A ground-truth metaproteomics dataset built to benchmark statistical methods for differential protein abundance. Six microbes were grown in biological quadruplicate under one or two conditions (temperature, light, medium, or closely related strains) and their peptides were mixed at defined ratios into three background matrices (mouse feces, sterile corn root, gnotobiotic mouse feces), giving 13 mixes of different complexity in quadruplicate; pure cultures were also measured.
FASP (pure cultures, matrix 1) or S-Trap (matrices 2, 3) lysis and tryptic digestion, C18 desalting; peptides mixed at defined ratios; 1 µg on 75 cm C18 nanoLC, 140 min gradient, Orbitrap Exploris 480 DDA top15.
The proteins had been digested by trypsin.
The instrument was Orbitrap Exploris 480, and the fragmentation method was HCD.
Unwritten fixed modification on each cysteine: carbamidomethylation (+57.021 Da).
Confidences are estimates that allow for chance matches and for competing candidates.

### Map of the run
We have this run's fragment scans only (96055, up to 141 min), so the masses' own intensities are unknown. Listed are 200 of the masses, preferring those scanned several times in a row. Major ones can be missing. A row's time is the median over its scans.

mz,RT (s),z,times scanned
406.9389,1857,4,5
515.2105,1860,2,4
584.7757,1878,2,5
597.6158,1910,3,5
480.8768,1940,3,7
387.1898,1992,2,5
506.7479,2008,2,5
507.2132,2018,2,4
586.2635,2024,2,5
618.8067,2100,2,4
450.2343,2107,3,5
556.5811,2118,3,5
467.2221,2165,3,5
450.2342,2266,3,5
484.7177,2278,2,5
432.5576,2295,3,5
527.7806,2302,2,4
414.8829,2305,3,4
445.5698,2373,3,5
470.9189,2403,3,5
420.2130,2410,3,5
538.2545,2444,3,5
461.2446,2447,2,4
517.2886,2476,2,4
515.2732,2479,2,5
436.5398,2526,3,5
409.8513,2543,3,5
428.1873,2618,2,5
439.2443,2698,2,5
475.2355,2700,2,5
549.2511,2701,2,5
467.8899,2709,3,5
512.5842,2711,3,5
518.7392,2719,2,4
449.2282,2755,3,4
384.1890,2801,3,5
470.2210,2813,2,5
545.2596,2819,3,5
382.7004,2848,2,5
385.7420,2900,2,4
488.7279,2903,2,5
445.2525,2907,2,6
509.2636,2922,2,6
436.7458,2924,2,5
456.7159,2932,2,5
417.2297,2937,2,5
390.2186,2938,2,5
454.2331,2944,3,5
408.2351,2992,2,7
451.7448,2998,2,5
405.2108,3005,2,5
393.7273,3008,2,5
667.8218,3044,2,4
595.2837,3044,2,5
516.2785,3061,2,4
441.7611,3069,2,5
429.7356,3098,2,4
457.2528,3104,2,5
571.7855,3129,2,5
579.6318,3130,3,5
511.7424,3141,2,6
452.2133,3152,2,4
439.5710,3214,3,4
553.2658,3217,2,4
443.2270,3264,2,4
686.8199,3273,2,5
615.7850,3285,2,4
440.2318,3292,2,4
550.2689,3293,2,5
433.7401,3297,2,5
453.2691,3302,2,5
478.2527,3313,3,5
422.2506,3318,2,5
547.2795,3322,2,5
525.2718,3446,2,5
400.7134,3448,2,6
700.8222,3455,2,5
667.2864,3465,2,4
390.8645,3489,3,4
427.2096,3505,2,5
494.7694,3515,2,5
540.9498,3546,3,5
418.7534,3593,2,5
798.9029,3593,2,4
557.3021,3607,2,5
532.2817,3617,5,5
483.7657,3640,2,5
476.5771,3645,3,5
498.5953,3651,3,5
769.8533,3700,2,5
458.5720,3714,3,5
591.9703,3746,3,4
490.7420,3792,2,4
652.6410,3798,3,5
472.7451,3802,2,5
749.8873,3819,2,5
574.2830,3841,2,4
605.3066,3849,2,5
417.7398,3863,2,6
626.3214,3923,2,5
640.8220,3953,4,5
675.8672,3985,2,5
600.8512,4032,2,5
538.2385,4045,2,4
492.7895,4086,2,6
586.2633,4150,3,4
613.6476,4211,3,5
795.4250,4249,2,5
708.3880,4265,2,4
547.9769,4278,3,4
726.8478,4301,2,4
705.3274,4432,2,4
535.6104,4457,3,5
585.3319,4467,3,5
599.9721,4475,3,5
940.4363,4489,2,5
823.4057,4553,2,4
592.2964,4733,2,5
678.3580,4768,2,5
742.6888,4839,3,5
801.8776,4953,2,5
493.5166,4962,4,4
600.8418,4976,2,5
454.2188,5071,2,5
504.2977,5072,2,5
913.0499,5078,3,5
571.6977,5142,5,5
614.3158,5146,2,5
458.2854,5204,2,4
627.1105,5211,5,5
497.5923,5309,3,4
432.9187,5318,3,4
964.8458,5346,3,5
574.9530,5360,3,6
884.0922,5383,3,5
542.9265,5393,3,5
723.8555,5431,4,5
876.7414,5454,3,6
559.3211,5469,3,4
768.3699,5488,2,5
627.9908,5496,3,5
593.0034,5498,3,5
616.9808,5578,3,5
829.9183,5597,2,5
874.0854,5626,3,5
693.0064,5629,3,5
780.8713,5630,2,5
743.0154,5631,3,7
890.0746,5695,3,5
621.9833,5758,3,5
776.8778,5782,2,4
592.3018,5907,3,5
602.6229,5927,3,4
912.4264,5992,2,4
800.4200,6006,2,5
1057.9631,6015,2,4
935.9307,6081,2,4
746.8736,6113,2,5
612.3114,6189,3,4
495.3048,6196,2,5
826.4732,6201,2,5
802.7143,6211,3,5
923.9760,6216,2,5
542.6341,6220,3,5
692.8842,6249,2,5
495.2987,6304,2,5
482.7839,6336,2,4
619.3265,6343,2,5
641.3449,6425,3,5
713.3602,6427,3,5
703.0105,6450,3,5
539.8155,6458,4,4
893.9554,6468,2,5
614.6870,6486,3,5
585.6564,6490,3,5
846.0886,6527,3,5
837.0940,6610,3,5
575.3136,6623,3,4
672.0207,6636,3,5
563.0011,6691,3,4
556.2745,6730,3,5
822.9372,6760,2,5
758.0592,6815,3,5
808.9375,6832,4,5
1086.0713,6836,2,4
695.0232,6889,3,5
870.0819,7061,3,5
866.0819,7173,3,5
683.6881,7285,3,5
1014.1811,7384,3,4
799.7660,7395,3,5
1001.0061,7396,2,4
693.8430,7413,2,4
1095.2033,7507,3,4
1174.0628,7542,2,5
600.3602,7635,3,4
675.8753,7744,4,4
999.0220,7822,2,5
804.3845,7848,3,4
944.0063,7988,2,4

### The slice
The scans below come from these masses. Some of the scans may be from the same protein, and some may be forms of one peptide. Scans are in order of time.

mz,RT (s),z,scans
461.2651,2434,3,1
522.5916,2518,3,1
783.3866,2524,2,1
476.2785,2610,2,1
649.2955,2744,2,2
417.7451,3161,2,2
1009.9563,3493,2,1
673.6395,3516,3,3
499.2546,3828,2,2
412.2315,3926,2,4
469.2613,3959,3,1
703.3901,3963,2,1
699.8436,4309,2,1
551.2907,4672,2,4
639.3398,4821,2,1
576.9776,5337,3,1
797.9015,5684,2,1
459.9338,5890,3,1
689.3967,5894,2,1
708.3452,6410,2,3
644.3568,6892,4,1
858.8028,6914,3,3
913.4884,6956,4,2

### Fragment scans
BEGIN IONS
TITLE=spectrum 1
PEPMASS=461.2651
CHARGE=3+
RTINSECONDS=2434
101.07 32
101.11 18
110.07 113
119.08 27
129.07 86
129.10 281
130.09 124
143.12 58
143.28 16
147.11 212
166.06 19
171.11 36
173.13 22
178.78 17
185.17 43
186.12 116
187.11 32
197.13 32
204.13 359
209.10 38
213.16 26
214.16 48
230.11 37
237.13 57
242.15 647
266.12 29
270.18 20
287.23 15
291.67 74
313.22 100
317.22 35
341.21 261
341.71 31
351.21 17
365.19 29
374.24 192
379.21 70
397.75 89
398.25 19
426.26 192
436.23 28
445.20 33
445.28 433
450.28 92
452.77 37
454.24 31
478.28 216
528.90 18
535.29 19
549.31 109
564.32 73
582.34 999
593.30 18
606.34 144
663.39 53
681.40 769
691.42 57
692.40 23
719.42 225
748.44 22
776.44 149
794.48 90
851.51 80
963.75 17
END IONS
Potential peptides: unknown
A peptide near this m/z would explain some peaks: AGIVHAGIGK, 2+, precursor 461.78. Ions: b2 129.07, y1 147.11, y2 204.13, b3 242.15, y3 317.22, y4 374.24, y5 445.28, b5 478.28, b6 549.31, y6 582.34, b7 606.34, y7 681.40, b8 719.42, b9 776.44, y9 851.51

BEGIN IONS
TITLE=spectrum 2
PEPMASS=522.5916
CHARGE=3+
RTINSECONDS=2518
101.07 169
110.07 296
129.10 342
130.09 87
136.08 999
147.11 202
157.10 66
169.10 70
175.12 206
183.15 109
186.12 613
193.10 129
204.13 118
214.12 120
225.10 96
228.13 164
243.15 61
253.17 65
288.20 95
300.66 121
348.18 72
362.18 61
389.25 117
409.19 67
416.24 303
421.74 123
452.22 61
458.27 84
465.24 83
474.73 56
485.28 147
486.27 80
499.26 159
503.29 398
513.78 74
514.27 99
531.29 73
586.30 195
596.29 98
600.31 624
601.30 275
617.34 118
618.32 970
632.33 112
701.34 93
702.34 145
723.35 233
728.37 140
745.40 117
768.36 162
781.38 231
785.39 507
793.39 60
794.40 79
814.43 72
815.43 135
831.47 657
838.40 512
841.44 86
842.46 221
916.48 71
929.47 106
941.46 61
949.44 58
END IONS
Potential peptides:
1. LRNTDQGYDNTLR, 0.99
Peak identities:
m/z 175.12: y1
m/z 288.20: y2
m/z 389.25: y3
m/z 503.29: y4
m/z 618.32: y5
m/z 781.38: y6
m/z 838.40: y7
m/z 485.28: b4
m/z 243.15: b4++
m/z 600.31: b5
m/z 300.66: b5++
m/z 728.37: b6
m/z 785.39: b7
m/z 474.73: b8++
m/z 186.12: y3-H2O++
m/z 949.44: y8-NH3
m/z 253.17: b2-NH3
m/z 768.36: b7-NH3
m/z 101.07: Q immonium
m/z 136.08: Y immonium
Probably mixed in: RLNDSHPIEEVGAK, 3+, precursor 522.27. Ions: y1 147.11, b4 499.26, y6 632.33, b6 723.35, y8 842.46

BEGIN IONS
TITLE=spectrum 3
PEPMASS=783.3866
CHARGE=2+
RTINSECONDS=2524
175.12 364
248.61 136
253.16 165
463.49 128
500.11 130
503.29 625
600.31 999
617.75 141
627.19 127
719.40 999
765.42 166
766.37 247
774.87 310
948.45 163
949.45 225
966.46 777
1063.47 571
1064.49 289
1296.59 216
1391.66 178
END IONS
Same neutral mass as scan 2, in a different charge state and at about the same time. Shared peaks include scan 2's b5, y1 and y4.
Potential peptides:
1. LRNTDQGYDNTLR, 0.90
Peak identities:
m/z 175.12: y1
m/z 503.29: y4
m/z 966.46: y8
m/z 1296.59: y11
m/z 600.31: b5
m/z 948.45: b8
m/z 1063.47: b9
m/z 1391.66: b12
m/z 949.45: y8-NH3
m/z 253.16: b2-NH3
m/z 774.87: precursor-NH3++

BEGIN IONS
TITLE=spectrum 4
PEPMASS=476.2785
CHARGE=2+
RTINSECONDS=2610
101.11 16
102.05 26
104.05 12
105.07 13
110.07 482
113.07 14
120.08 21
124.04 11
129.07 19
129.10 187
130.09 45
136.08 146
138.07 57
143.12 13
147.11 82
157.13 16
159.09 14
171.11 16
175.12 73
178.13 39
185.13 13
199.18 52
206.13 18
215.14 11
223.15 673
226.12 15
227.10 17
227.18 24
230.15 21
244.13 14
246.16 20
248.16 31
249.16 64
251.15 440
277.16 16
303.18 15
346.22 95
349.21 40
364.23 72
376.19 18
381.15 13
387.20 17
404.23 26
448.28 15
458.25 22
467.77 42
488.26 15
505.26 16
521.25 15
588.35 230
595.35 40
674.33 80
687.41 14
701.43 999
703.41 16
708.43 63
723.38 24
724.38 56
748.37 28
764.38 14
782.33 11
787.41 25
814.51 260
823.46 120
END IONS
Potential peptides:
1. KDIFVTTK, 0.90
Peak identities:
m/z 147.11: y1
m/z 248.16: y2
m/z 349.21: y3
m/z 448.28: y4
m/z 595.35: y5
m/z 708.43: y6
m/z 823.46: y7
m/z 244.13: b2
m/z 129.10: y1-H2O
m/z 130.09: y1-NH3
m/z 230.15: y2-H2O
m/z 226.12: b2-H2O
m/z 227.10: b2-NH3
m/z 101.11: a1
m/z 467.77: precursor-NH3++
m/z 120.08: F immonium

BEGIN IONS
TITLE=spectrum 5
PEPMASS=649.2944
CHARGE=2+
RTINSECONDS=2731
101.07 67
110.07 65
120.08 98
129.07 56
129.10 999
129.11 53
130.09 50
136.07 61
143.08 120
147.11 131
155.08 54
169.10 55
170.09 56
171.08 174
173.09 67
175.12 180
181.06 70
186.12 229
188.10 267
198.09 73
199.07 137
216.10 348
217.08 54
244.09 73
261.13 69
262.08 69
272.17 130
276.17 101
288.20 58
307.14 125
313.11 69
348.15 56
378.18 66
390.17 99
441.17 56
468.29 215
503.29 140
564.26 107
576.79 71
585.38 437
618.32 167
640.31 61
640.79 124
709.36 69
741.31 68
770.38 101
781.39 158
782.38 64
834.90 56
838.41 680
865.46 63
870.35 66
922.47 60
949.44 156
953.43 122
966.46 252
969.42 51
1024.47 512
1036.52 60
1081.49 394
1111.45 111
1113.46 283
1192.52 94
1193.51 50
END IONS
Potential peptides:
1. NTDQGYDNTLR picked at isotope +1, 0.99
Peak identities:
m/z 175.12: y1
m/z 288.20: y2
m/z 503.29: y4
m/z 618.32: y5
m/z 838.41: y7
m/z 966.46: y8
m/z 1081.49: y9
m/z 216.10: b2
m/z 949.44: y8-NH3
m/z 198.09: b2-H2O
m/z 199.07: b2-NH3
m/z 313.11: b3-H2O
m/z 441.17: b4-H2O
m/z 188.10: a2
m/z 101.07: Q immonium
m/z 129.11: R immonium
m/z 136.07: Y immonium

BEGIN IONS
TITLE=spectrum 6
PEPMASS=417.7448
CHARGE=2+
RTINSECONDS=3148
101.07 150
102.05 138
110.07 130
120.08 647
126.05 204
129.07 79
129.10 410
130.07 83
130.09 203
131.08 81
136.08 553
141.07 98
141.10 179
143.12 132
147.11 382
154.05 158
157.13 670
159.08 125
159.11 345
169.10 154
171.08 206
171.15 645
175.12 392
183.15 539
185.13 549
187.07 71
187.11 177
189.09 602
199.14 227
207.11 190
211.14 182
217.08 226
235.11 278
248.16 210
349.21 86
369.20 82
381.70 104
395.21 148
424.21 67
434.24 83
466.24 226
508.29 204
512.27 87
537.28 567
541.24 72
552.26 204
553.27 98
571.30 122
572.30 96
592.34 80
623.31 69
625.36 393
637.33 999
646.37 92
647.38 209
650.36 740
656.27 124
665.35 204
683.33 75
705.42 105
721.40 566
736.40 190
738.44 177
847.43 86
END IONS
Potential peptides:
1. IAIAAGYR, 0.85
2. IAIAYQR, 0.10
Peak identities under the best match:
m/z 175.12: y1
m/z 395.21: y3
m/z 466.24: y4
m/z 537.28: y5
m/z 650.36: y6
m/z 721.40: y7
m/z 185.13: b2
m/z 157.13: a2
m/z 136.08: Y immonium
Probably mixed in: PILYTTK, 2+, precursor 418.25. Ions: y1 147.11, b2 211.14, y2 248.16, y3 349.21, y4 512.27, y5 625.36, y6 738.44

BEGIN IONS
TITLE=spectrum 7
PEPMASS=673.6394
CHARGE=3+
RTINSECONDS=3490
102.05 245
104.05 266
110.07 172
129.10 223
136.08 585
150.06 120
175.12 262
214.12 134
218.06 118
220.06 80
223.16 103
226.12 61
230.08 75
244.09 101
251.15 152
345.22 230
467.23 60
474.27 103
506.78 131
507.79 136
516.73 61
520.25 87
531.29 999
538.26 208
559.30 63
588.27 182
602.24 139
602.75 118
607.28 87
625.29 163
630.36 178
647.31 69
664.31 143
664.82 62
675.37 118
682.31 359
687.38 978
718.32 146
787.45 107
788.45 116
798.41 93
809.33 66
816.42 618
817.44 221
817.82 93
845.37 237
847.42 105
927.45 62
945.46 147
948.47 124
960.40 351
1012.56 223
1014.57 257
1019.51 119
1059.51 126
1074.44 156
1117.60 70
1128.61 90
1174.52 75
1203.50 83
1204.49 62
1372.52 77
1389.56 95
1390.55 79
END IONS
Potential peptides:
1. HIDTASGYDNEEGVGEGIR, 0.99
Peak identities:
m/z 175.12: y1
m/z 345.22: y3
m/z 474.27: y4
m/z 531.29: y5
m/z 630.36: y6
m/z 687.38: y7
m/z 816.42: y8
m/z 945.46: y9
m/z 1059.51: y10
m/z 1174.52: y11
m/z 251.15: b2
m/z 467.23: b4
m/z 538.26: b5
m/z 625.29: b6
m/z 682.31: b7
m/z 845.37: b8
m/z 960.40: b9
m/z 1074.44: b10
m/z 1203.50: b11
m/z 602.24: b11++
m/z 1389.56: b13
m/z 798.41: y8-H2O
m/z 927.45: y9-H2O
m/z 520.25: b5-H2O
m/z 607.28: b6-H2O
m/z 664.31: b7-H2O
m/z 1372.52: b13-NH3
m/z 223.16: a2
m/z 214.12: GVG internal
m/z 230.08: DN internal
m/z 244.09: NE internal
m/z 102.05: E immonium
m/z 110.07: H immonium
m/z 136.08: Y immonium

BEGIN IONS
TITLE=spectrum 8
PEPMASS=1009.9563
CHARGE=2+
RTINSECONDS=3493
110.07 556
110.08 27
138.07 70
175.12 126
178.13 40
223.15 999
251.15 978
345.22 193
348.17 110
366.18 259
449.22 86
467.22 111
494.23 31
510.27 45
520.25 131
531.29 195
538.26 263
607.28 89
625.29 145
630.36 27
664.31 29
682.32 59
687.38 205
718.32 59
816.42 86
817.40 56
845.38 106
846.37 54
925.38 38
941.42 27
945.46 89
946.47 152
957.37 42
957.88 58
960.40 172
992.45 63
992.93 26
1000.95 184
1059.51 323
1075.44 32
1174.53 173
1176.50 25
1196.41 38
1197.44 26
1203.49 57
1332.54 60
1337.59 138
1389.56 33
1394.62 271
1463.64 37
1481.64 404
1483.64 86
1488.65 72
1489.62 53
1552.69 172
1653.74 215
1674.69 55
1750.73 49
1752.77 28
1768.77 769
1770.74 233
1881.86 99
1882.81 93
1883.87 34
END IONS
Same neutral mass as scan 7, at another charge and at about the same time. Recurring here: that scan's y3, y5, y6, y7, y8, y9, y10 and y11.
Potential peptides:
1. HIDTASGYDNEEGVGEGIR, 0.99
Peak identities:
m/z 175.12: y1
m/z 345.22: y3
m/z 531.29: y5
m/z 630.36: y6
m/z 687.38: y7
m/z 816.42: y8
m/z 945.46: y9
m/z 1059.51: y10
m/z 1174.53: y11
m/z 1337.59: y12
m/z 1394.62: y13
m/z 1481.64: y14
m/z 1552.69: y15
m/z 1653.74: y16
m/z 1768.77: y17
m/z 1881.86: y18
m/z 941.42: y18++
m/z 251.15: b2
m/z 366.18: b3
m/z 467.22: b4
m/z 538.26: b5
m/z 625.29: b6
m/z 682.32: b7
m/z 845.38: b8
m/z 960.40: b9
m/z 1203.49: b11
m/z 1332.54: b12
m/z 1389.56: b13
m/z 1488.65: b14
m/z 1674.69: b16
m/z 1463.64: y14-H2O
m/z 1750.73: y17-H2O
m/z 348.17: b3-H2O
m/z 449.22: b4-H2O
m/z 520.25: b5-H2O
m/z 607.28: b6-H2O
m/z 664.31: b7-H2O
m/z 223.15: a2
m/z 510.27: a5
m/z 1000.95: precursor-H2O++
m/z 110.07: H immonium

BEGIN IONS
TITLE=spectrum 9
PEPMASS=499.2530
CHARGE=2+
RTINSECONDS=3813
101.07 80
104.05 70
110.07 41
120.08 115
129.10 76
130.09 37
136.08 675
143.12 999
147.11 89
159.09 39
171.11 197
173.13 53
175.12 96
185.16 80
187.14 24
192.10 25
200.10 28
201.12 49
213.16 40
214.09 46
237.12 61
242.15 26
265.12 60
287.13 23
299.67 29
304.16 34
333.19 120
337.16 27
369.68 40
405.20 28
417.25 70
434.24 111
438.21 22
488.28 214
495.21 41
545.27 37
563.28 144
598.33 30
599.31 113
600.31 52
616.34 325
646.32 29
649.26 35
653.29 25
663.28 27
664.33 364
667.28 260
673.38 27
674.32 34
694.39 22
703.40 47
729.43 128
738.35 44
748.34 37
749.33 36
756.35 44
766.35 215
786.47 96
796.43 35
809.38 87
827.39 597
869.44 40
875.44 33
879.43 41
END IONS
Potential peptides:
1. GLYTETWK, 0.99
Peak identities:
m/z 147.11: y1
m/z 333.19: y2
m/z 434.24: y3
m/z 563.28: y4
m/z 664.33: y5
m/z 827.39: y6
m/z 171.11: b2
m/z 129.10: y1-H2O
m/z 130.09: y1-NH3
m/z 545.27: y4-H2O
m/z 646.32: y5-H2O
m/z 809.38: y6-H2O
m/z 405.20: y6-H2O++
m/z 143.12: a2
m/z 237.12: YT-CO internal
m/z 265.12: YT internal
m/z 495.21: YTET internal
m/z 136.08: Y immonium
m/z 159.09: W immonium
Probably mixed in: AGAHTNDVIQALER, 3+, precursor 498.93. Ions: y1 175.12, b3 200.10, y2 304.16, b4 337.16, y3 417.25, b5 438.21, y4 488.28, y5 616.34, b7 667.28, y6 729.43, b8 766.35, b9 879.43

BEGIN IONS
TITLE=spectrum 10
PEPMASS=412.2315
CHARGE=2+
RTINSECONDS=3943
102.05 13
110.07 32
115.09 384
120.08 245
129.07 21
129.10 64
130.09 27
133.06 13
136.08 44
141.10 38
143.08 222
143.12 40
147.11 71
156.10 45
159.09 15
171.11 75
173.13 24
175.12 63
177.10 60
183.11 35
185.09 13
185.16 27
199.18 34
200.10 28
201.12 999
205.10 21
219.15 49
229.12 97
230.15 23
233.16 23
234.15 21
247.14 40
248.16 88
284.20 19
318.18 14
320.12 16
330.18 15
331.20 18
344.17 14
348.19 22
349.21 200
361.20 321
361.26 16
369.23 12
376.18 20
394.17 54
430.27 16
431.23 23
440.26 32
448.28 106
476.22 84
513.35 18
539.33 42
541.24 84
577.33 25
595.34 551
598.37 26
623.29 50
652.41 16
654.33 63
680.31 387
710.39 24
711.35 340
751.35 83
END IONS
Compared with scan 4, the neutral mass is about 128.09 Da lighter. Shared peaks include that scan's y1, y2, y3, y4 and y5.
Potential peptides:
1. DIFVTTK, 0.98
Peak identities:
m/z 147.11: y1
m/z 248.16: y2
m/z 349.21: y3
m/z 448.28: y4
m/z 595.34: y5
m/z 229.12: b2
m/z 129.10: y1-H2O
m/z 130.09: y1-NH3
m/z 230.15: y2-H2O
m/z 331.20: y3-H2O
m/z 430.27: y4-H2O
m/z 577.33: y5-H2O
m/z 201.12: a2
m/z 348.19: a3
m/z 219.15: FV-CO internal
m/z 247.14: FV internal
m/z 120.08: F immonium
Probably mixed in: AAGFDWR, 2+, precursor 411.70. Ions: b2 143.08, y1 175.12, b3 200.10, y2 361.20, y3 476.22, y4 623.29, y5 680.31, y6 751.35

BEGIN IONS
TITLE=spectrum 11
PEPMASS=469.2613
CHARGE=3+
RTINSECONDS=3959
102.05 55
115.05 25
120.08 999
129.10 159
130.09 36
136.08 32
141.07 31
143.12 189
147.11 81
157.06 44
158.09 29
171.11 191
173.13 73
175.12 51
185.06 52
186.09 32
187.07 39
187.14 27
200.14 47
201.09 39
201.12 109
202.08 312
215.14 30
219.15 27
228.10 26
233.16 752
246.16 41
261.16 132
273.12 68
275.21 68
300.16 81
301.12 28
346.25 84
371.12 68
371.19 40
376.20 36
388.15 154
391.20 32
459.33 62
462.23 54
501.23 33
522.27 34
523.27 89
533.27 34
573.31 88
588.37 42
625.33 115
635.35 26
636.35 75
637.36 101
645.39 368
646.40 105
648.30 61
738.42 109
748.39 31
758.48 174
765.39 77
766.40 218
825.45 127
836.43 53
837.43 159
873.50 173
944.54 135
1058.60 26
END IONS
Potential peptides:
1. FISNADIGEIAKK, 0.99
Peak identities:
m/z 147.11: y1
m/z 275.21: y2
m/z 346.25: y3
m/z 459.33: y4
m/z 588.37: y5
m/z 645.39: y6
m/z 758.48: y7
m/z 873.50: y8
m/z 944.54: y9
m/z 573.31: y11++
m/z 261.16: b2
m/z 462.23: b4
m/z 533.27: b5
m/z 648.30: b6
m/z 129.10: y1-H2O
m/z 130.09: y1-NH3
m/z 233.16: a2
m/z 143.12: IG-CO internal
m/z 158.09: NA-CO internal
m/z 171.11: IG internal
m/z 173.13: IS-CO internal
m/z 186.09: NA internal
m/z 187.07: AD internal
m/z 200.14: AK internal
m/z 201.12: IS internal
m/z 202.08: SN internal
m/z 273.12: SNA internal
m/z 300.16: ADI internal
m/z 301.12: NAD internal
m/z 371.19: GEIA internal
m/z 388.15: SNAD internal
m/z 102.05: E immonium
m/z 120.08: F immonium

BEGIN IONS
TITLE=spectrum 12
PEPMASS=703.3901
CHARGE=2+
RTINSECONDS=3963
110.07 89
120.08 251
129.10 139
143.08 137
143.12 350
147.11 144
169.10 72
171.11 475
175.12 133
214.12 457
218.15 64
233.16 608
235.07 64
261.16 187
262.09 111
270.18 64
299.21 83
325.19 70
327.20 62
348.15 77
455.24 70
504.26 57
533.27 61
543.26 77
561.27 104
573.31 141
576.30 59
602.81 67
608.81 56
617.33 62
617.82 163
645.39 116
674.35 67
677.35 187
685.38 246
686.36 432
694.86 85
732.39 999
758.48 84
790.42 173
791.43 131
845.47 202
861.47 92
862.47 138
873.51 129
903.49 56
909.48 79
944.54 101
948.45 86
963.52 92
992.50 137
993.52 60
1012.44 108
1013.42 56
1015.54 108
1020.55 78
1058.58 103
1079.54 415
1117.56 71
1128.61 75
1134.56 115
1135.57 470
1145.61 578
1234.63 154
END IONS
The same neutral mass as scan 11, in a different charge state and at about the same time. Recurring here: that scan's b2, b5, y1, y6, y7, y8, y9 and y11++.
Potential peptides:
1. FISNADIGEIAKK, 0.99
Peak identities:
m/z 147.11: y1
m/z 645.39: y6
m/z 758.48: y7
m/z 873.51: y8
m/z 944.54: y9
m/z 1058.58: y10
m/z 1145.61: y11
m/z 573.31: y11++
m/z 261.16: b2
m/z 533.27: b5
m/z 129.10: y1-H2O
m/z 233.16: a2
m/z 120.08: F immonium
Probably mixed in: AAALSM(+15.99)IPTSTGAAK, 2+, precursor 703.37. Ions: b2 143.08, b3 214.12, y2 218.15, b4 327.20, b6 561.27, b7 674.35, y8 732.39, y9 845.47, y10 992.50, y11 1079.54, b12 1117.56

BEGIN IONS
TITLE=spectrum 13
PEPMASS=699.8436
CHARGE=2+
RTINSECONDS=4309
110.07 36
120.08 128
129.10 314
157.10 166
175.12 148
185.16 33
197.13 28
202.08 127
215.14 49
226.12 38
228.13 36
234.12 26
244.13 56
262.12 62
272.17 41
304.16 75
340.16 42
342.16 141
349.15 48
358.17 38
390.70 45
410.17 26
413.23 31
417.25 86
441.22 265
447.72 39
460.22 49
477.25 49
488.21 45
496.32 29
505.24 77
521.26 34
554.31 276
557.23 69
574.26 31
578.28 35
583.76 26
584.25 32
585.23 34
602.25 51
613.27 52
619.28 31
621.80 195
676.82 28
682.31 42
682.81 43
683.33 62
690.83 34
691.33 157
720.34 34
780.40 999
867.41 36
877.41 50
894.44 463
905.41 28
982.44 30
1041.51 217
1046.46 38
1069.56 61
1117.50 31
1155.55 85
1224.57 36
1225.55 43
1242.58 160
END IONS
Potential peptides:
1. GVSNFNPEHLER, 0.99
Peak identities:
m/z 175.12: y1
m/z 304.16: y2
m/z 417.25: y3
m/z 554.31: y4
m/z 780.40: y6
m/z 390.70: y6++
m/z 894.44: y7
m/z 447.72: y7++
m/z 1041.51: y8
m/z 521.26: y8++
m/z 1155.55: y9
m/z 578.28: y9++
m/z 1242.58: y10
m/z 621.80: y10++
m/z 157.10: b2
m/z 244.13: b3
m/z 358.17: b4
m/z 505.24: b5
m/z 619.28: b6
m/z 982.44: b9
m/z 1224.57: b11
m/z 877.41: y7-NH3
m/z 1225.55: y10-NH3
m/z 226.12: b3-H2O
m/z 340.16: b4-H2O
m/z 488.21: b5-NH3
m/z 602.25: b6-NH3
m/z 129.10: a2
m/z 477.25: a5
m/z 690.83: precursor-H2O++
m/z 691.33: precursor-NH3++
m/z 202.08: SN internal
m/z 234.12: NF-CO internal
m/z 262.12: NF internal
m/z 349.15: SNF internal
m/z 110.07: H immonium
m/z 120.08: F immonium

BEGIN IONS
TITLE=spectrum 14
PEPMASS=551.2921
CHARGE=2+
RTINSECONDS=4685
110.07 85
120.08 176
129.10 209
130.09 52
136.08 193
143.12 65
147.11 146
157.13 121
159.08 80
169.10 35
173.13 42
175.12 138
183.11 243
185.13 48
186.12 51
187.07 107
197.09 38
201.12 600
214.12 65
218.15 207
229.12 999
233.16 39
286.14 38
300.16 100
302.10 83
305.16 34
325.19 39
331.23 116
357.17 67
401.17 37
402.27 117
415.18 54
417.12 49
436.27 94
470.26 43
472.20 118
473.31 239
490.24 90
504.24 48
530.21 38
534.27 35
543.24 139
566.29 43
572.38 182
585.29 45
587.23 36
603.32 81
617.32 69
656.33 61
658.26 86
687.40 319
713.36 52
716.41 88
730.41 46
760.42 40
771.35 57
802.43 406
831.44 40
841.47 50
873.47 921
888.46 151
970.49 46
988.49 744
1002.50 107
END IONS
Potential peptides:
1. LDADDVAAIAK, 0.99
Peak identities:
m/z 147.11: y1
m/z 218.15: y2
m/z 331.23: y3
m/z 402.27: y4
m/z 473.31: y5
m/z 572.38: y6
m/z 687.40: y7
m/z 802.43: y8
m/z 873.47: y9
m/z 988.49: y10
m/z 229.12: b2
m/z 300.16: b3
m/z 415.18: b4
m/z 530.21: b5
m/z 771.35: b8
m/z 129.10: y1-H2O
m/z 130.09: y1-NH3
m/z 970.49: y10-H2O
m/z 201.12: a2
m/z 157.13: AI-CO internal
m/z 159.08: DA-CO internal
m/z 185.13: AI internal
m/z 187.07: DA internal
m/z 286.14: DVA internal
m/z 302.10: DAD internal
m/z 357.17: DVAA internal
m/z 401.17: ADDV internal
m/z 417.12: DADD internal
Probably mixed in: VNGDLIWER, 2+, precursor 551.29. Ions: y1 175.12, b2 214.12, y3 490.24, y4 603.32, y5 716.41, y6 831.44, y7 888.46, y8 1002.50

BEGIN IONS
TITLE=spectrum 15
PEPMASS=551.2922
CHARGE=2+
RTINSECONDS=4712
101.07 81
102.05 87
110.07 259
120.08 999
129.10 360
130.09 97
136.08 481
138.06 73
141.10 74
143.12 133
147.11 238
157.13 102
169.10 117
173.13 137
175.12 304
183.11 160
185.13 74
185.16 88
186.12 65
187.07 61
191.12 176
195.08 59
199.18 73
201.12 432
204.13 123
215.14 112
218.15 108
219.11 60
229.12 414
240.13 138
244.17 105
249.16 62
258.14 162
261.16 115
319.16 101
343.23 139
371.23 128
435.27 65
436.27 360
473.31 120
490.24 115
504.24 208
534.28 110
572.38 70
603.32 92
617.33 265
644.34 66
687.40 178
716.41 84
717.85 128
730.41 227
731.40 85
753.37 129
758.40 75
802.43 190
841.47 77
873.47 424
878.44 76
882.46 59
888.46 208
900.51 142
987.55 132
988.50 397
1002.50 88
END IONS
The same precursor as scan 14 and at about the same time. Recurring here: that scan's y1, y2, y5, y6, y7, y8, y9 and y10.
Potential peptides:
1. LDADDVAAIAK, 0.99
Peak identities:
m/z 147.11: y1
m/z 218.15: y2
m/z 473.31: y5
m/z 572.38: y6
m/z 687.40: y7
m/z 802.43: y8
m/z 873.47: y9
m/z 988.50: y10
m/z 229.12: b2
m/z 129.10: y1-H2O
m/z 130.09: y1-NH3
m/z 201.12: a2

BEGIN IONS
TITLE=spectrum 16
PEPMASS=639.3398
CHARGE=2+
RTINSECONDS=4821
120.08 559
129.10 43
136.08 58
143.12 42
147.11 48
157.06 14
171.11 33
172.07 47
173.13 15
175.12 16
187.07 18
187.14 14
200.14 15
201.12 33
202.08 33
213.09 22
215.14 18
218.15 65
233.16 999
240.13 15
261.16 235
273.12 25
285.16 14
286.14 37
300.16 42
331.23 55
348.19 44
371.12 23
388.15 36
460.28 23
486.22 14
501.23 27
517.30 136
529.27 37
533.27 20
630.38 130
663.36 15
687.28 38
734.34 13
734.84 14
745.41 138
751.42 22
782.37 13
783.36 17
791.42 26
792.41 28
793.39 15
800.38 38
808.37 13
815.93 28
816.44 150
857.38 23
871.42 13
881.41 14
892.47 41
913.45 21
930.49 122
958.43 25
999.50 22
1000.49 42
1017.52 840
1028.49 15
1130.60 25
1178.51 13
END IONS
Relative to scan 11, this peptide measures about 128.10 Da lighter. The peaks in common include scan 11's b2, b5 and y1. Shifted by that mass: that scan's y3 to 218.15 (y2 here), y4 to 331.23 (y3 here), y5 to 460.28 (y4 here), y6 to 517.30 (y5 here), y7 to 630.38 (y6 here).
Potential peptides:
1. FISNADIGEIAK, 0.99
Peak identities:
m/z 147.11: y1
m/z 218.15: y2
m/z 331.23: y3
m/z 460.28: y4
m/z 517.30: y5
m/z 630.38: y6
m/z 745.41: y7
m/z 816.44: y8
m/z 930.49: y9
m/z 1017.52: y10
m/z 1130.60: y11
m/z 261.16: b2
m/z 348.19: b3
m/z 533.27: b5
m/z 129.10: y1-H2O
m/z 200.14: y2-H2O
m/z 201.12: y2-NH3
m/z 913.45: y9-NH3
m/z 999.50: y10-H2O
m/z 1000.49: y10-NH3
m/z 233.16: a2
m/z 143.12: IG-CO internal
m/z 171.11: IG internal
m/z 187.07: AD internal
m/z 202.08: SN internal
m/z 273.12: SNA internal
m/z 286.14: DIG internal
m/z 300.16: ADI internal
m/z 388.15: SNAD internal
m/z 120.08: F immonium

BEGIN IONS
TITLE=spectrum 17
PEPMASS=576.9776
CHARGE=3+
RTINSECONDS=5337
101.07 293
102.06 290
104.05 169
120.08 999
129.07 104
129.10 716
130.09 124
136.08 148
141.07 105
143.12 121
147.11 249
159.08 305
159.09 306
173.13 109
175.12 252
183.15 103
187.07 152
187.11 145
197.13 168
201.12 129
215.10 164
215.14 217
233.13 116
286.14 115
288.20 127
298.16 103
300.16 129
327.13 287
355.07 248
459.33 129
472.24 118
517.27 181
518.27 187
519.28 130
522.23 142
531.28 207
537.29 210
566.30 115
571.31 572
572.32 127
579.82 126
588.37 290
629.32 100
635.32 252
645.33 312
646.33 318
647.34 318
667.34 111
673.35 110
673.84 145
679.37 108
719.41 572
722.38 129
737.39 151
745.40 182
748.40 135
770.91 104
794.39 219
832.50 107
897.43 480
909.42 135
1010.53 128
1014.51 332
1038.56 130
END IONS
Potential peptides:
1. KLDDVPNDLMEALKK, 0.99
Peak identities:
m/z 147.11: y1
m/z 459.33: y4
m/z 588.37: y5
m/z 719.41: y6
m/z 832.50: y7
m/z 531.28: y9++
m/z 579.82: y10++
m/z 472.24: b4
m/z 571.31: b5
m/z 897.43: b8
m/z 1010.53: b9
m/z 129.10: y1-H2O
m/z 130.09: y1-NH3
m/z 327.13: PND internal
m/z 102.06: E immonium
m/z 104.05: M immonium

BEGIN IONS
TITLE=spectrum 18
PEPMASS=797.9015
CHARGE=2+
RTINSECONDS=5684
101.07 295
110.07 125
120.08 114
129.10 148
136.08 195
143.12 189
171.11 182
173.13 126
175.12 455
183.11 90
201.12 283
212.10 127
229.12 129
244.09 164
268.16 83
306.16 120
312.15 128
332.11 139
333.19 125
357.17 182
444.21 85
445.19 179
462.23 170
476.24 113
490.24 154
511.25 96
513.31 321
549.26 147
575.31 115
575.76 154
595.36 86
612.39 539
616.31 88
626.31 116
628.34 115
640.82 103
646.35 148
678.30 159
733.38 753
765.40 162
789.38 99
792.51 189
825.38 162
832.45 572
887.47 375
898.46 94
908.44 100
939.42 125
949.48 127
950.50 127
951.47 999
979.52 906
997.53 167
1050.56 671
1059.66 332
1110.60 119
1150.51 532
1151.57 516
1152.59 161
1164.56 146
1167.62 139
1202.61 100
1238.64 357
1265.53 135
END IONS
Potential peptides:
1. LDQSTAFVSAIETGR, 0.90
Peak identities:
m/z 175.12: y1
m/z 333.19: y3
m/z 462.23: y4
m/z 575.31: y5
m/z 646.35: y6
m/z 733.38: y7
m/z 832.45: y8
m/z 979.52: y9
m/z 1050.56: y10
m/z 1238.64: y12
m/z 229.12: b2
m/z 357.17: b3
m/z 444.21: b4
m/z 628.34: y6-H2O
m/z 201.12: a2
m/z 101.07: Q immonium
m/z 120.08: F immonium
Probably mixed in: LSEDPNNFEGWMR, 2+, precursor 797.85. Ions: y2 306.16, b4 445.19, y4 549.26, y5 678.30, y9 1150.51, y10 1265.53

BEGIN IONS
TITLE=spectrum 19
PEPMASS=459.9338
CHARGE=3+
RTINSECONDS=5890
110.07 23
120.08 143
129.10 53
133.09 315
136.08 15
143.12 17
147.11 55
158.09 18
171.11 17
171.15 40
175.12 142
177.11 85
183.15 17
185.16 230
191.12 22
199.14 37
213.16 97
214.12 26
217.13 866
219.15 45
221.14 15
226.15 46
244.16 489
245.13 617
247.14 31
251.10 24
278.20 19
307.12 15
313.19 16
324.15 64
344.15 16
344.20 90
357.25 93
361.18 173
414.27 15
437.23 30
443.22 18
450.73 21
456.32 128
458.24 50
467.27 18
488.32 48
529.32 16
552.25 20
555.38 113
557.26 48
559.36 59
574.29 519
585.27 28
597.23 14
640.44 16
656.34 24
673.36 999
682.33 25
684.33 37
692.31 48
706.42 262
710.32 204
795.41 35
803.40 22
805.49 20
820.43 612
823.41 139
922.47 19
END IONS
Potential peptides:
1. WHIDTGLVVIPK, 0.65
2. WHLDTGLVVIPK, 0.30
Peak identities under the best match:
m/z 147.11: y1
m/z 244.16: y2
m/z 357.25: y3
m/z 456.32: y4
m/z 555.38: y5
m/z 278.20: y5++
m/z 324.15: b2
m/z 437.23: b3
m/z 552.25: b4
m/z 710.32: b6
m/z 823.41: b7
m/z 922.47: b8
m/z 129.10: y1-H2O
m/z 226.15: y2-H2O
m/z 692.31: b6-H2O
m/z 682.33: a6
m/z 795.41: a7
m/z 110.07: H immonium
Probably mixed in: LVFASILR, 2+, precursor 459.79. Ions: y1 175.12, b2 213.16, y4 488.32, y5 559.36, y6 706.42, y7 805.49

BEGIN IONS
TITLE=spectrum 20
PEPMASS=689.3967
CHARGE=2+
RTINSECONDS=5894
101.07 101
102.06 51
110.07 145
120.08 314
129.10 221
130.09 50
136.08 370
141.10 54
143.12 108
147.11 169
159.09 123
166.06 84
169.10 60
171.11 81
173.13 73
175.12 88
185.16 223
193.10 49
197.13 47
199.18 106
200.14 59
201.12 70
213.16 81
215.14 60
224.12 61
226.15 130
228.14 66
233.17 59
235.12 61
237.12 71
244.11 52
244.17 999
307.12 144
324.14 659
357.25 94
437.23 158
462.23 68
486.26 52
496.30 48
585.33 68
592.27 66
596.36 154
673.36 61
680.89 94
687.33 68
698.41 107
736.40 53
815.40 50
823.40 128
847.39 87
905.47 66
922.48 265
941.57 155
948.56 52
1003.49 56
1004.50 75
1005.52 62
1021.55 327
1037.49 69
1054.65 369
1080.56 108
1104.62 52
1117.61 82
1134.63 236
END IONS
Potential peptides:
1. WHIDTGLVVIPK, 0.65
2. WHLDTGLVVIPK, 0.30
Peak identities under the best match:
m/z 147.11: y1
m/z 244.17: y2
m/z 357.25: y3
m/z 941.57: y9
m/z 1054.65: y10
m/z 596.36: y11++
m/z 324.14: b2
m/z 437.23: b3
m/z 823.40: b7
m/z 922.48: b8
m/z 1021.55: b9
m/z 1134.63: b10
m/z 129.10: y1-H2O
m/z 130.09: y1-NH3
m/z 226.15: y2-H2O
m/z 680.89: precursor-NH3++
m/z 143.12: GL-CO internal
m/z 171.11: GL internal
m/z 185.16: LV-CO internal
m/z 213.16: LV internal
m/z 110.07: H immonium
m/z 159.09: W immonium

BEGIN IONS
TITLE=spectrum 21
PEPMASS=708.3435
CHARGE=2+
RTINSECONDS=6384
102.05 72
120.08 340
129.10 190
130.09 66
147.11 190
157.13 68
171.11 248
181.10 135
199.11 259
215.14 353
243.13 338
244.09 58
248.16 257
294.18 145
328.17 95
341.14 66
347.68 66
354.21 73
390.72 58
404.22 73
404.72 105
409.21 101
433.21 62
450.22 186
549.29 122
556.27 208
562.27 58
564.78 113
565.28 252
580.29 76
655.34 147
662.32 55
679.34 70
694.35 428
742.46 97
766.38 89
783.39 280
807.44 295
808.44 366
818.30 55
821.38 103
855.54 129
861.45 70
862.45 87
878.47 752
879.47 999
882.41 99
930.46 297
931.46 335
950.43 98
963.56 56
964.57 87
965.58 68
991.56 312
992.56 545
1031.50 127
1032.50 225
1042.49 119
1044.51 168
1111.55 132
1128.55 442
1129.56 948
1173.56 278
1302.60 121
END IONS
Potential peptides:
1. IEENFQVFDFK, 0.99
Peak identities:
m/z 147.11: y1
m/z 294.18: y2
m/z 409.21: y3
m/z 556.27: y4
m/z 655.34: y5
m/z 783.39: y6
m/z 930.46: y7
m/z 1044.51: y8
m/z 1173.56: y9
m/z 1302.60: y10
m/z 243.13: b2
m/z 129.10: y1-H2O
m/z 130.09: y1-NH3
m/z 766.38: y6-NH3
m/z 215.14: a2
m/z 102.05: E immonium
m/z 120.08: F immonium
m/z 931.46: y7 iso1
Probably mixed in: KGPAPENLAIPTFSFVSDTK, 3+, precursor 707.04. Ions: y2 248.16, b4 354.21, y4 450.22, y5 549.29, b7 694.35, b8 807.44, b9 878.47, b10 991.56, y9 1031.50, y10 1128.55

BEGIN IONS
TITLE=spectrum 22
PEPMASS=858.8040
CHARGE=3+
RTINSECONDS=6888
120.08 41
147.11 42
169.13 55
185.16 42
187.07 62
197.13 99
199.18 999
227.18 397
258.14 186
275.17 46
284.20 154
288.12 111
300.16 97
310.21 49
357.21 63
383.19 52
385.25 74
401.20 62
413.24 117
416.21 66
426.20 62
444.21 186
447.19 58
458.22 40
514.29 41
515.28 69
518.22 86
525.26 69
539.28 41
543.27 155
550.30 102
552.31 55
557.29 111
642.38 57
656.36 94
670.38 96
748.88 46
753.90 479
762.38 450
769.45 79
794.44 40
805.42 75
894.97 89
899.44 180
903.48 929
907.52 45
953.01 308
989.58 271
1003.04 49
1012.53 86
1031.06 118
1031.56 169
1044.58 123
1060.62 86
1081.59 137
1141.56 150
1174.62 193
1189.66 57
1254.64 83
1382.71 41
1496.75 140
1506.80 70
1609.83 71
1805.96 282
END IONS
Potential peptides:
1. IIGETGVVPVINQIELHPDFQQK, 0.99
Peak identities:
m/z 147.11: y1
m/z 275.17: y2
m/z 550.30: y4
m/z 762.38: y6
m/z 899.44: y7
m/z 1012.53: y8
m/z 1141.56: y9
m/z 1254.64: y10
m/z 1382.71: y11
m/z 1496.75: y12
m/z 748.88: y12++
m/z 1609.83: y13
m/z 805.42: y13++
m/z 1805.96: y15
m/z 903.48: y15++
m/z 953.01: y16++
m/z 1031.06: y18++
m/z 1081.59: y19++
m/z 1174.62: y21++
m/z 227.18: b2
m/z 284.20: b3
m/z 413.24: b4
m/z 514.29: b5
m/z 670.38: b7
m/z 769.45: b8
m/z 258.14: y2-NH3
m/z 894.97: y15-NH3++
m/z 199.18: a2
m/z 385.25: a4
m/z 642.38: a7
m/z 169.13: VP-CO internal
m/z 187.07: GE internal
m/z 197.13: VP internal
m/z 288.12: GET internal
m/z 300.16: IGE internal
m/z 310.21: PVI internal
m/z 357.21: TGVV internal
m/z 552.31: PVINQ internal
m/z 120.08: F immonium
m/z 1031.56: y18++ iso1

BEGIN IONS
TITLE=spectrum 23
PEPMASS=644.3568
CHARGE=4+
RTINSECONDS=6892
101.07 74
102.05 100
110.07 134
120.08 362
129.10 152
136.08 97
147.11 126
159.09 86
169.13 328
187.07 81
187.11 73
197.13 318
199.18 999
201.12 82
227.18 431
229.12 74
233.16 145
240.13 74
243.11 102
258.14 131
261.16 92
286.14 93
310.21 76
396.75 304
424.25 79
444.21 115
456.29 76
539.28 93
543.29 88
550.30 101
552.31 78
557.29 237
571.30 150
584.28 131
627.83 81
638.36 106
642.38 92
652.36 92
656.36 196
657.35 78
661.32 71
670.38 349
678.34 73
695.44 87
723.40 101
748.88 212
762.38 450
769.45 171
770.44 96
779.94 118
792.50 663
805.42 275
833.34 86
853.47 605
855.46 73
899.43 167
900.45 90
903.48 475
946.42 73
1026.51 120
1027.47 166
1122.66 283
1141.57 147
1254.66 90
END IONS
Same neutral mass as scan 22, at another charge and at about the same time. Shared peaks include that scan's y4, y6, y7, y9, y10, y12++, y13++ and y15++.
Potential peptides:
1. IIGETGVVPVINQIELHPDFQQK, 0.99
Peak identities:
m/z 147.11: y1
m/z 550.30: y4
m/z 762.38: y6
m/z 899.43: y7
m/z 1141.57: y9
m/z 1254.66: y10
m/z 627.83: y10++
m/z 748.88: y12++
m/z 805.42: y13++
m/z 903.48: y15++
m/z 227.18: b2
m/z 571.30: b6
m/z 670.38: b7
m/z 769.45: b8
m/z 129.10: y1-H2O
m/z 258.14: y2-NH3
m/z 652.36: b7-H2O
m/z 199.18: a2
m/z 169.13: VP-CO internal
m/z 187.07: GE internal
m/z 197.13: VP internal
m/z 243.11: NQ internal
m/z 310.21: PVI internal
m/z 424.25: PVIN internal
m/z 552.31: PVINQ internal
m/z 101.07: Q immonium
m/z 102.05: E immonium
m/z 110.07: H immonium
m/z 120.08: F immonium

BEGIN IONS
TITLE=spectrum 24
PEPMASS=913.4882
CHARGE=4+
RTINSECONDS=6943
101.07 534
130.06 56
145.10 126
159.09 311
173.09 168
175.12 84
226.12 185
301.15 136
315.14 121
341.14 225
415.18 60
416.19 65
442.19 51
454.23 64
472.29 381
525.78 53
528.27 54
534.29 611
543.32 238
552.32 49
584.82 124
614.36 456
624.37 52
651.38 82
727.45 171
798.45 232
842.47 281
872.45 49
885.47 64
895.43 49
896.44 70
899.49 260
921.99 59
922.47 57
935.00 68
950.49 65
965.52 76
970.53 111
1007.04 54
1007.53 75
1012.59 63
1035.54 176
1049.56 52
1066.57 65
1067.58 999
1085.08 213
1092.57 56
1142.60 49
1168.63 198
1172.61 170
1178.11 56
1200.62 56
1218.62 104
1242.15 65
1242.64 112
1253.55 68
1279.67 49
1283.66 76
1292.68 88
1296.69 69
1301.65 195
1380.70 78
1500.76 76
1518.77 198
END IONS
Potential peptides:
1. TAQPIITFHDGHSIPQVGLGVWQTPQDIAAPTVR, 0.90
Peak identities:
m/z 175.12: y1
m/z 472.29: y4
m/z 543.32: y5
m/z 614.36: y6
m/z 727.45: y7
m/z 842.47: y8
m/z 970.53: y9
m/z 1067.58: y10
m/z 534.29: y10++
m/z 1168.63: y11
m/z 584.82: y11++
m/z 1296.69: y12
m/z 173.09: b2
m/z 301.15: b3
m/z 624.37: b6
m/z 1518.77: b14
m/z 872.45: b16++
m/z 921.99: b17++
m/z 950.49: b18++
m/z 1007.04: b19++
m/z 1035.54: b20++
m/z 1085.08: b21++
m/z 1178.11: b22++
m/z 1242.15: b23++
m/z 525.78: y10-NH3++
m/z 1279.67: y12-NH3
m/z 1500.76: b14-H2O
m/z 1283.66: b24-H2O++
m/z 145.10: a2
m/z 226.12: QP internal
m/z 315.14: WQ internal
m/z 341.14: PQD internal
m/z 416.19: WQT internal
m/z 442.19: TPQD internal
m/z 454.23: PQDI internal
m/z 552.32: PQVGLG internal
m/z 101.07: Q immonium
m/z 159.09: W immonium
m/z 1242.64: b23++ iso1

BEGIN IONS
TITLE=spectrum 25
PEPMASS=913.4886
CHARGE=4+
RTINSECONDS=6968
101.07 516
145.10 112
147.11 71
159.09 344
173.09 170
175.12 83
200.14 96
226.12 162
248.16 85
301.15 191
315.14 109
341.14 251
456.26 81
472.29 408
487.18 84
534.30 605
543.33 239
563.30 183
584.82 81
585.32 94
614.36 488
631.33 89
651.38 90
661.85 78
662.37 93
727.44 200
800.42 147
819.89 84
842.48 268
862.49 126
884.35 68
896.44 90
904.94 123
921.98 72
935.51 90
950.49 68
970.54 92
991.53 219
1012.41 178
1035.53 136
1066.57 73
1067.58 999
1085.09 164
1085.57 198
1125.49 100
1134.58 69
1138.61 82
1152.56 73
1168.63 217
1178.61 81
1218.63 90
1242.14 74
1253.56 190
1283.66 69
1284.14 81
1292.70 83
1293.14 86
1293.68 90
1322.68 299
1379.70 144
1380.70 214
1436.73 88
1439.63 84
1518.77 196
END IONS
The same precursor as scan 24 and at about the same time. Shared peaks include that scan's y6, y7, y8, y9, y10, y10++, y11 and y11++.
Potential peptides:
1. TAQPIITFHDGHSIPQVGLGVWQTPQDIAAPTVR, 0.90
Peak identities:
m/z 175.12: y1
m/z 472.29: y4
m/z 543.33: y5
m/z 614.36: y6
m/z 727.44: y7
m/z 842.48: y8
m/z 970.54: y9
m/z 1067.58: y10
m/z 534.30: y10++
m/z 1168.63: y11
m/z 584.82: y11++
m/z 173.09: b2
m/z 301.15: b3
m/z 1518.77: b14
m/z 921.98: b17++
m/z 950.49: b18++
m/z 1035.53: b20++
m/z 1085.09: b21++
m/z 1242.14: b23++
m/z 991.53: b9-H2O
m/z 1283.66: b24-H2O++
m/z 1284.14: b24-NH3++
m/z 145.10: a2
m/z 226.12: QP internal
m/z 315.14: WQ internal
m/z 341.14: PQD internal
m/z 456.26: LGVW internal
m/z 101.07: Q immonium
m/z 159.09: W immonium
m/z 585.32: y11++ iso1
Probably mixed in: FGIAWGALGAAEDCYAR, 2+, precursor 914.43. Ions: y7 884.35, y9 1012.41, y12 1253.56, y13 1439.63

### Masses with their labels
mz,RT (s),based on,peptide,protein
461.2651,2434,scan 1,unassigned,-
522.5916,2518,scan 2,LRNTDQGYDNTLR,dkgA
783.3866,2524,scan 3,LRNTDQGYDNTLR,dkgA
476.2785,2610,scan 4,KDIFVTTK,dkgA
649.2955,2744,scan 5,NTDQGYDNTLR picked at isotope +1,dkgA
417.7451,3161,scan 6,IAIAAGYR,a variant or close relative of dkgA
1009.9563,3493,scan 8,HIDTASGYDNEEGVGEGIR,dkgA
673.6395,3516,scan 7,HIDTASGYDNEEGVGEGIR,dkgA
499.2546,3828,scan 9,GLYTETWK,dkgA
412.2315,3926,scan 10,DIFVTTK,dkgA
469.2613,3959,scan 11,FISNADIGEIAKK,dkgA
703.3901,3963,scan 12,FISNADIGEIAKK,dkgA
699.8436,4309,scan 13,GVSNFNPEHLER,dkgA
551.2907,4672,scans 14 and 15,LDADDVAAIAK,dkgA
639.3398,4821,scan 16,FISNADIGEIAK,dkgA
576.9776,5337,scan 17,KLDDVPNDLMEALKK,HTH cro/C1-type domain-containing protein (Q1MA84)
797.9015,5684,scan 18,LDQSTAFVSAIETGR,HTH cro/C1-type domain-containing protein (Q1MA84)
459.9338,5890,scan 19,WHIDTGLVVIPK (I or L uncertain),dkgA
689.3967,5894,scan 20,WHIDTGLVVIPK (I or L uncertain),dkgA
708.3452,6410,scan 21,IEENFQVFDFK,dkgA
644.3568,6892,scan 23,IIGETGVVPVINQIELHPDFQQK,dkgA
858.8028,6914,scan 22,IIGETGVVPVINQIELHPDFQQK,dkgA
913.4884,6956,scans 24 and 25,TAQPIITFHDGHSIPQVGLGVWQTPQDIAAPTVR,dkgA

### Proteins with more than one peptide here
- Scans 2, 3, 4, 5, 6, 7, 8, 9, 10, 11, 12, 13, 14, 15, 16, 19, 20, 21, 22, 23, 24 and 25: 15 peptides of 2,5-diketo-D-gluconic acid reductase A (dkgA, Q1MAJ7, Rhizobium johnstonii) or of its close relatives.
- Scans 17 and 18: 2 peptides of HTH cro/C1-type domain-containing protein (RL4672, Q1MA84, Rhizobium johnstonii). These scans cover residues 80-94 and 149-163 of its 354 residues.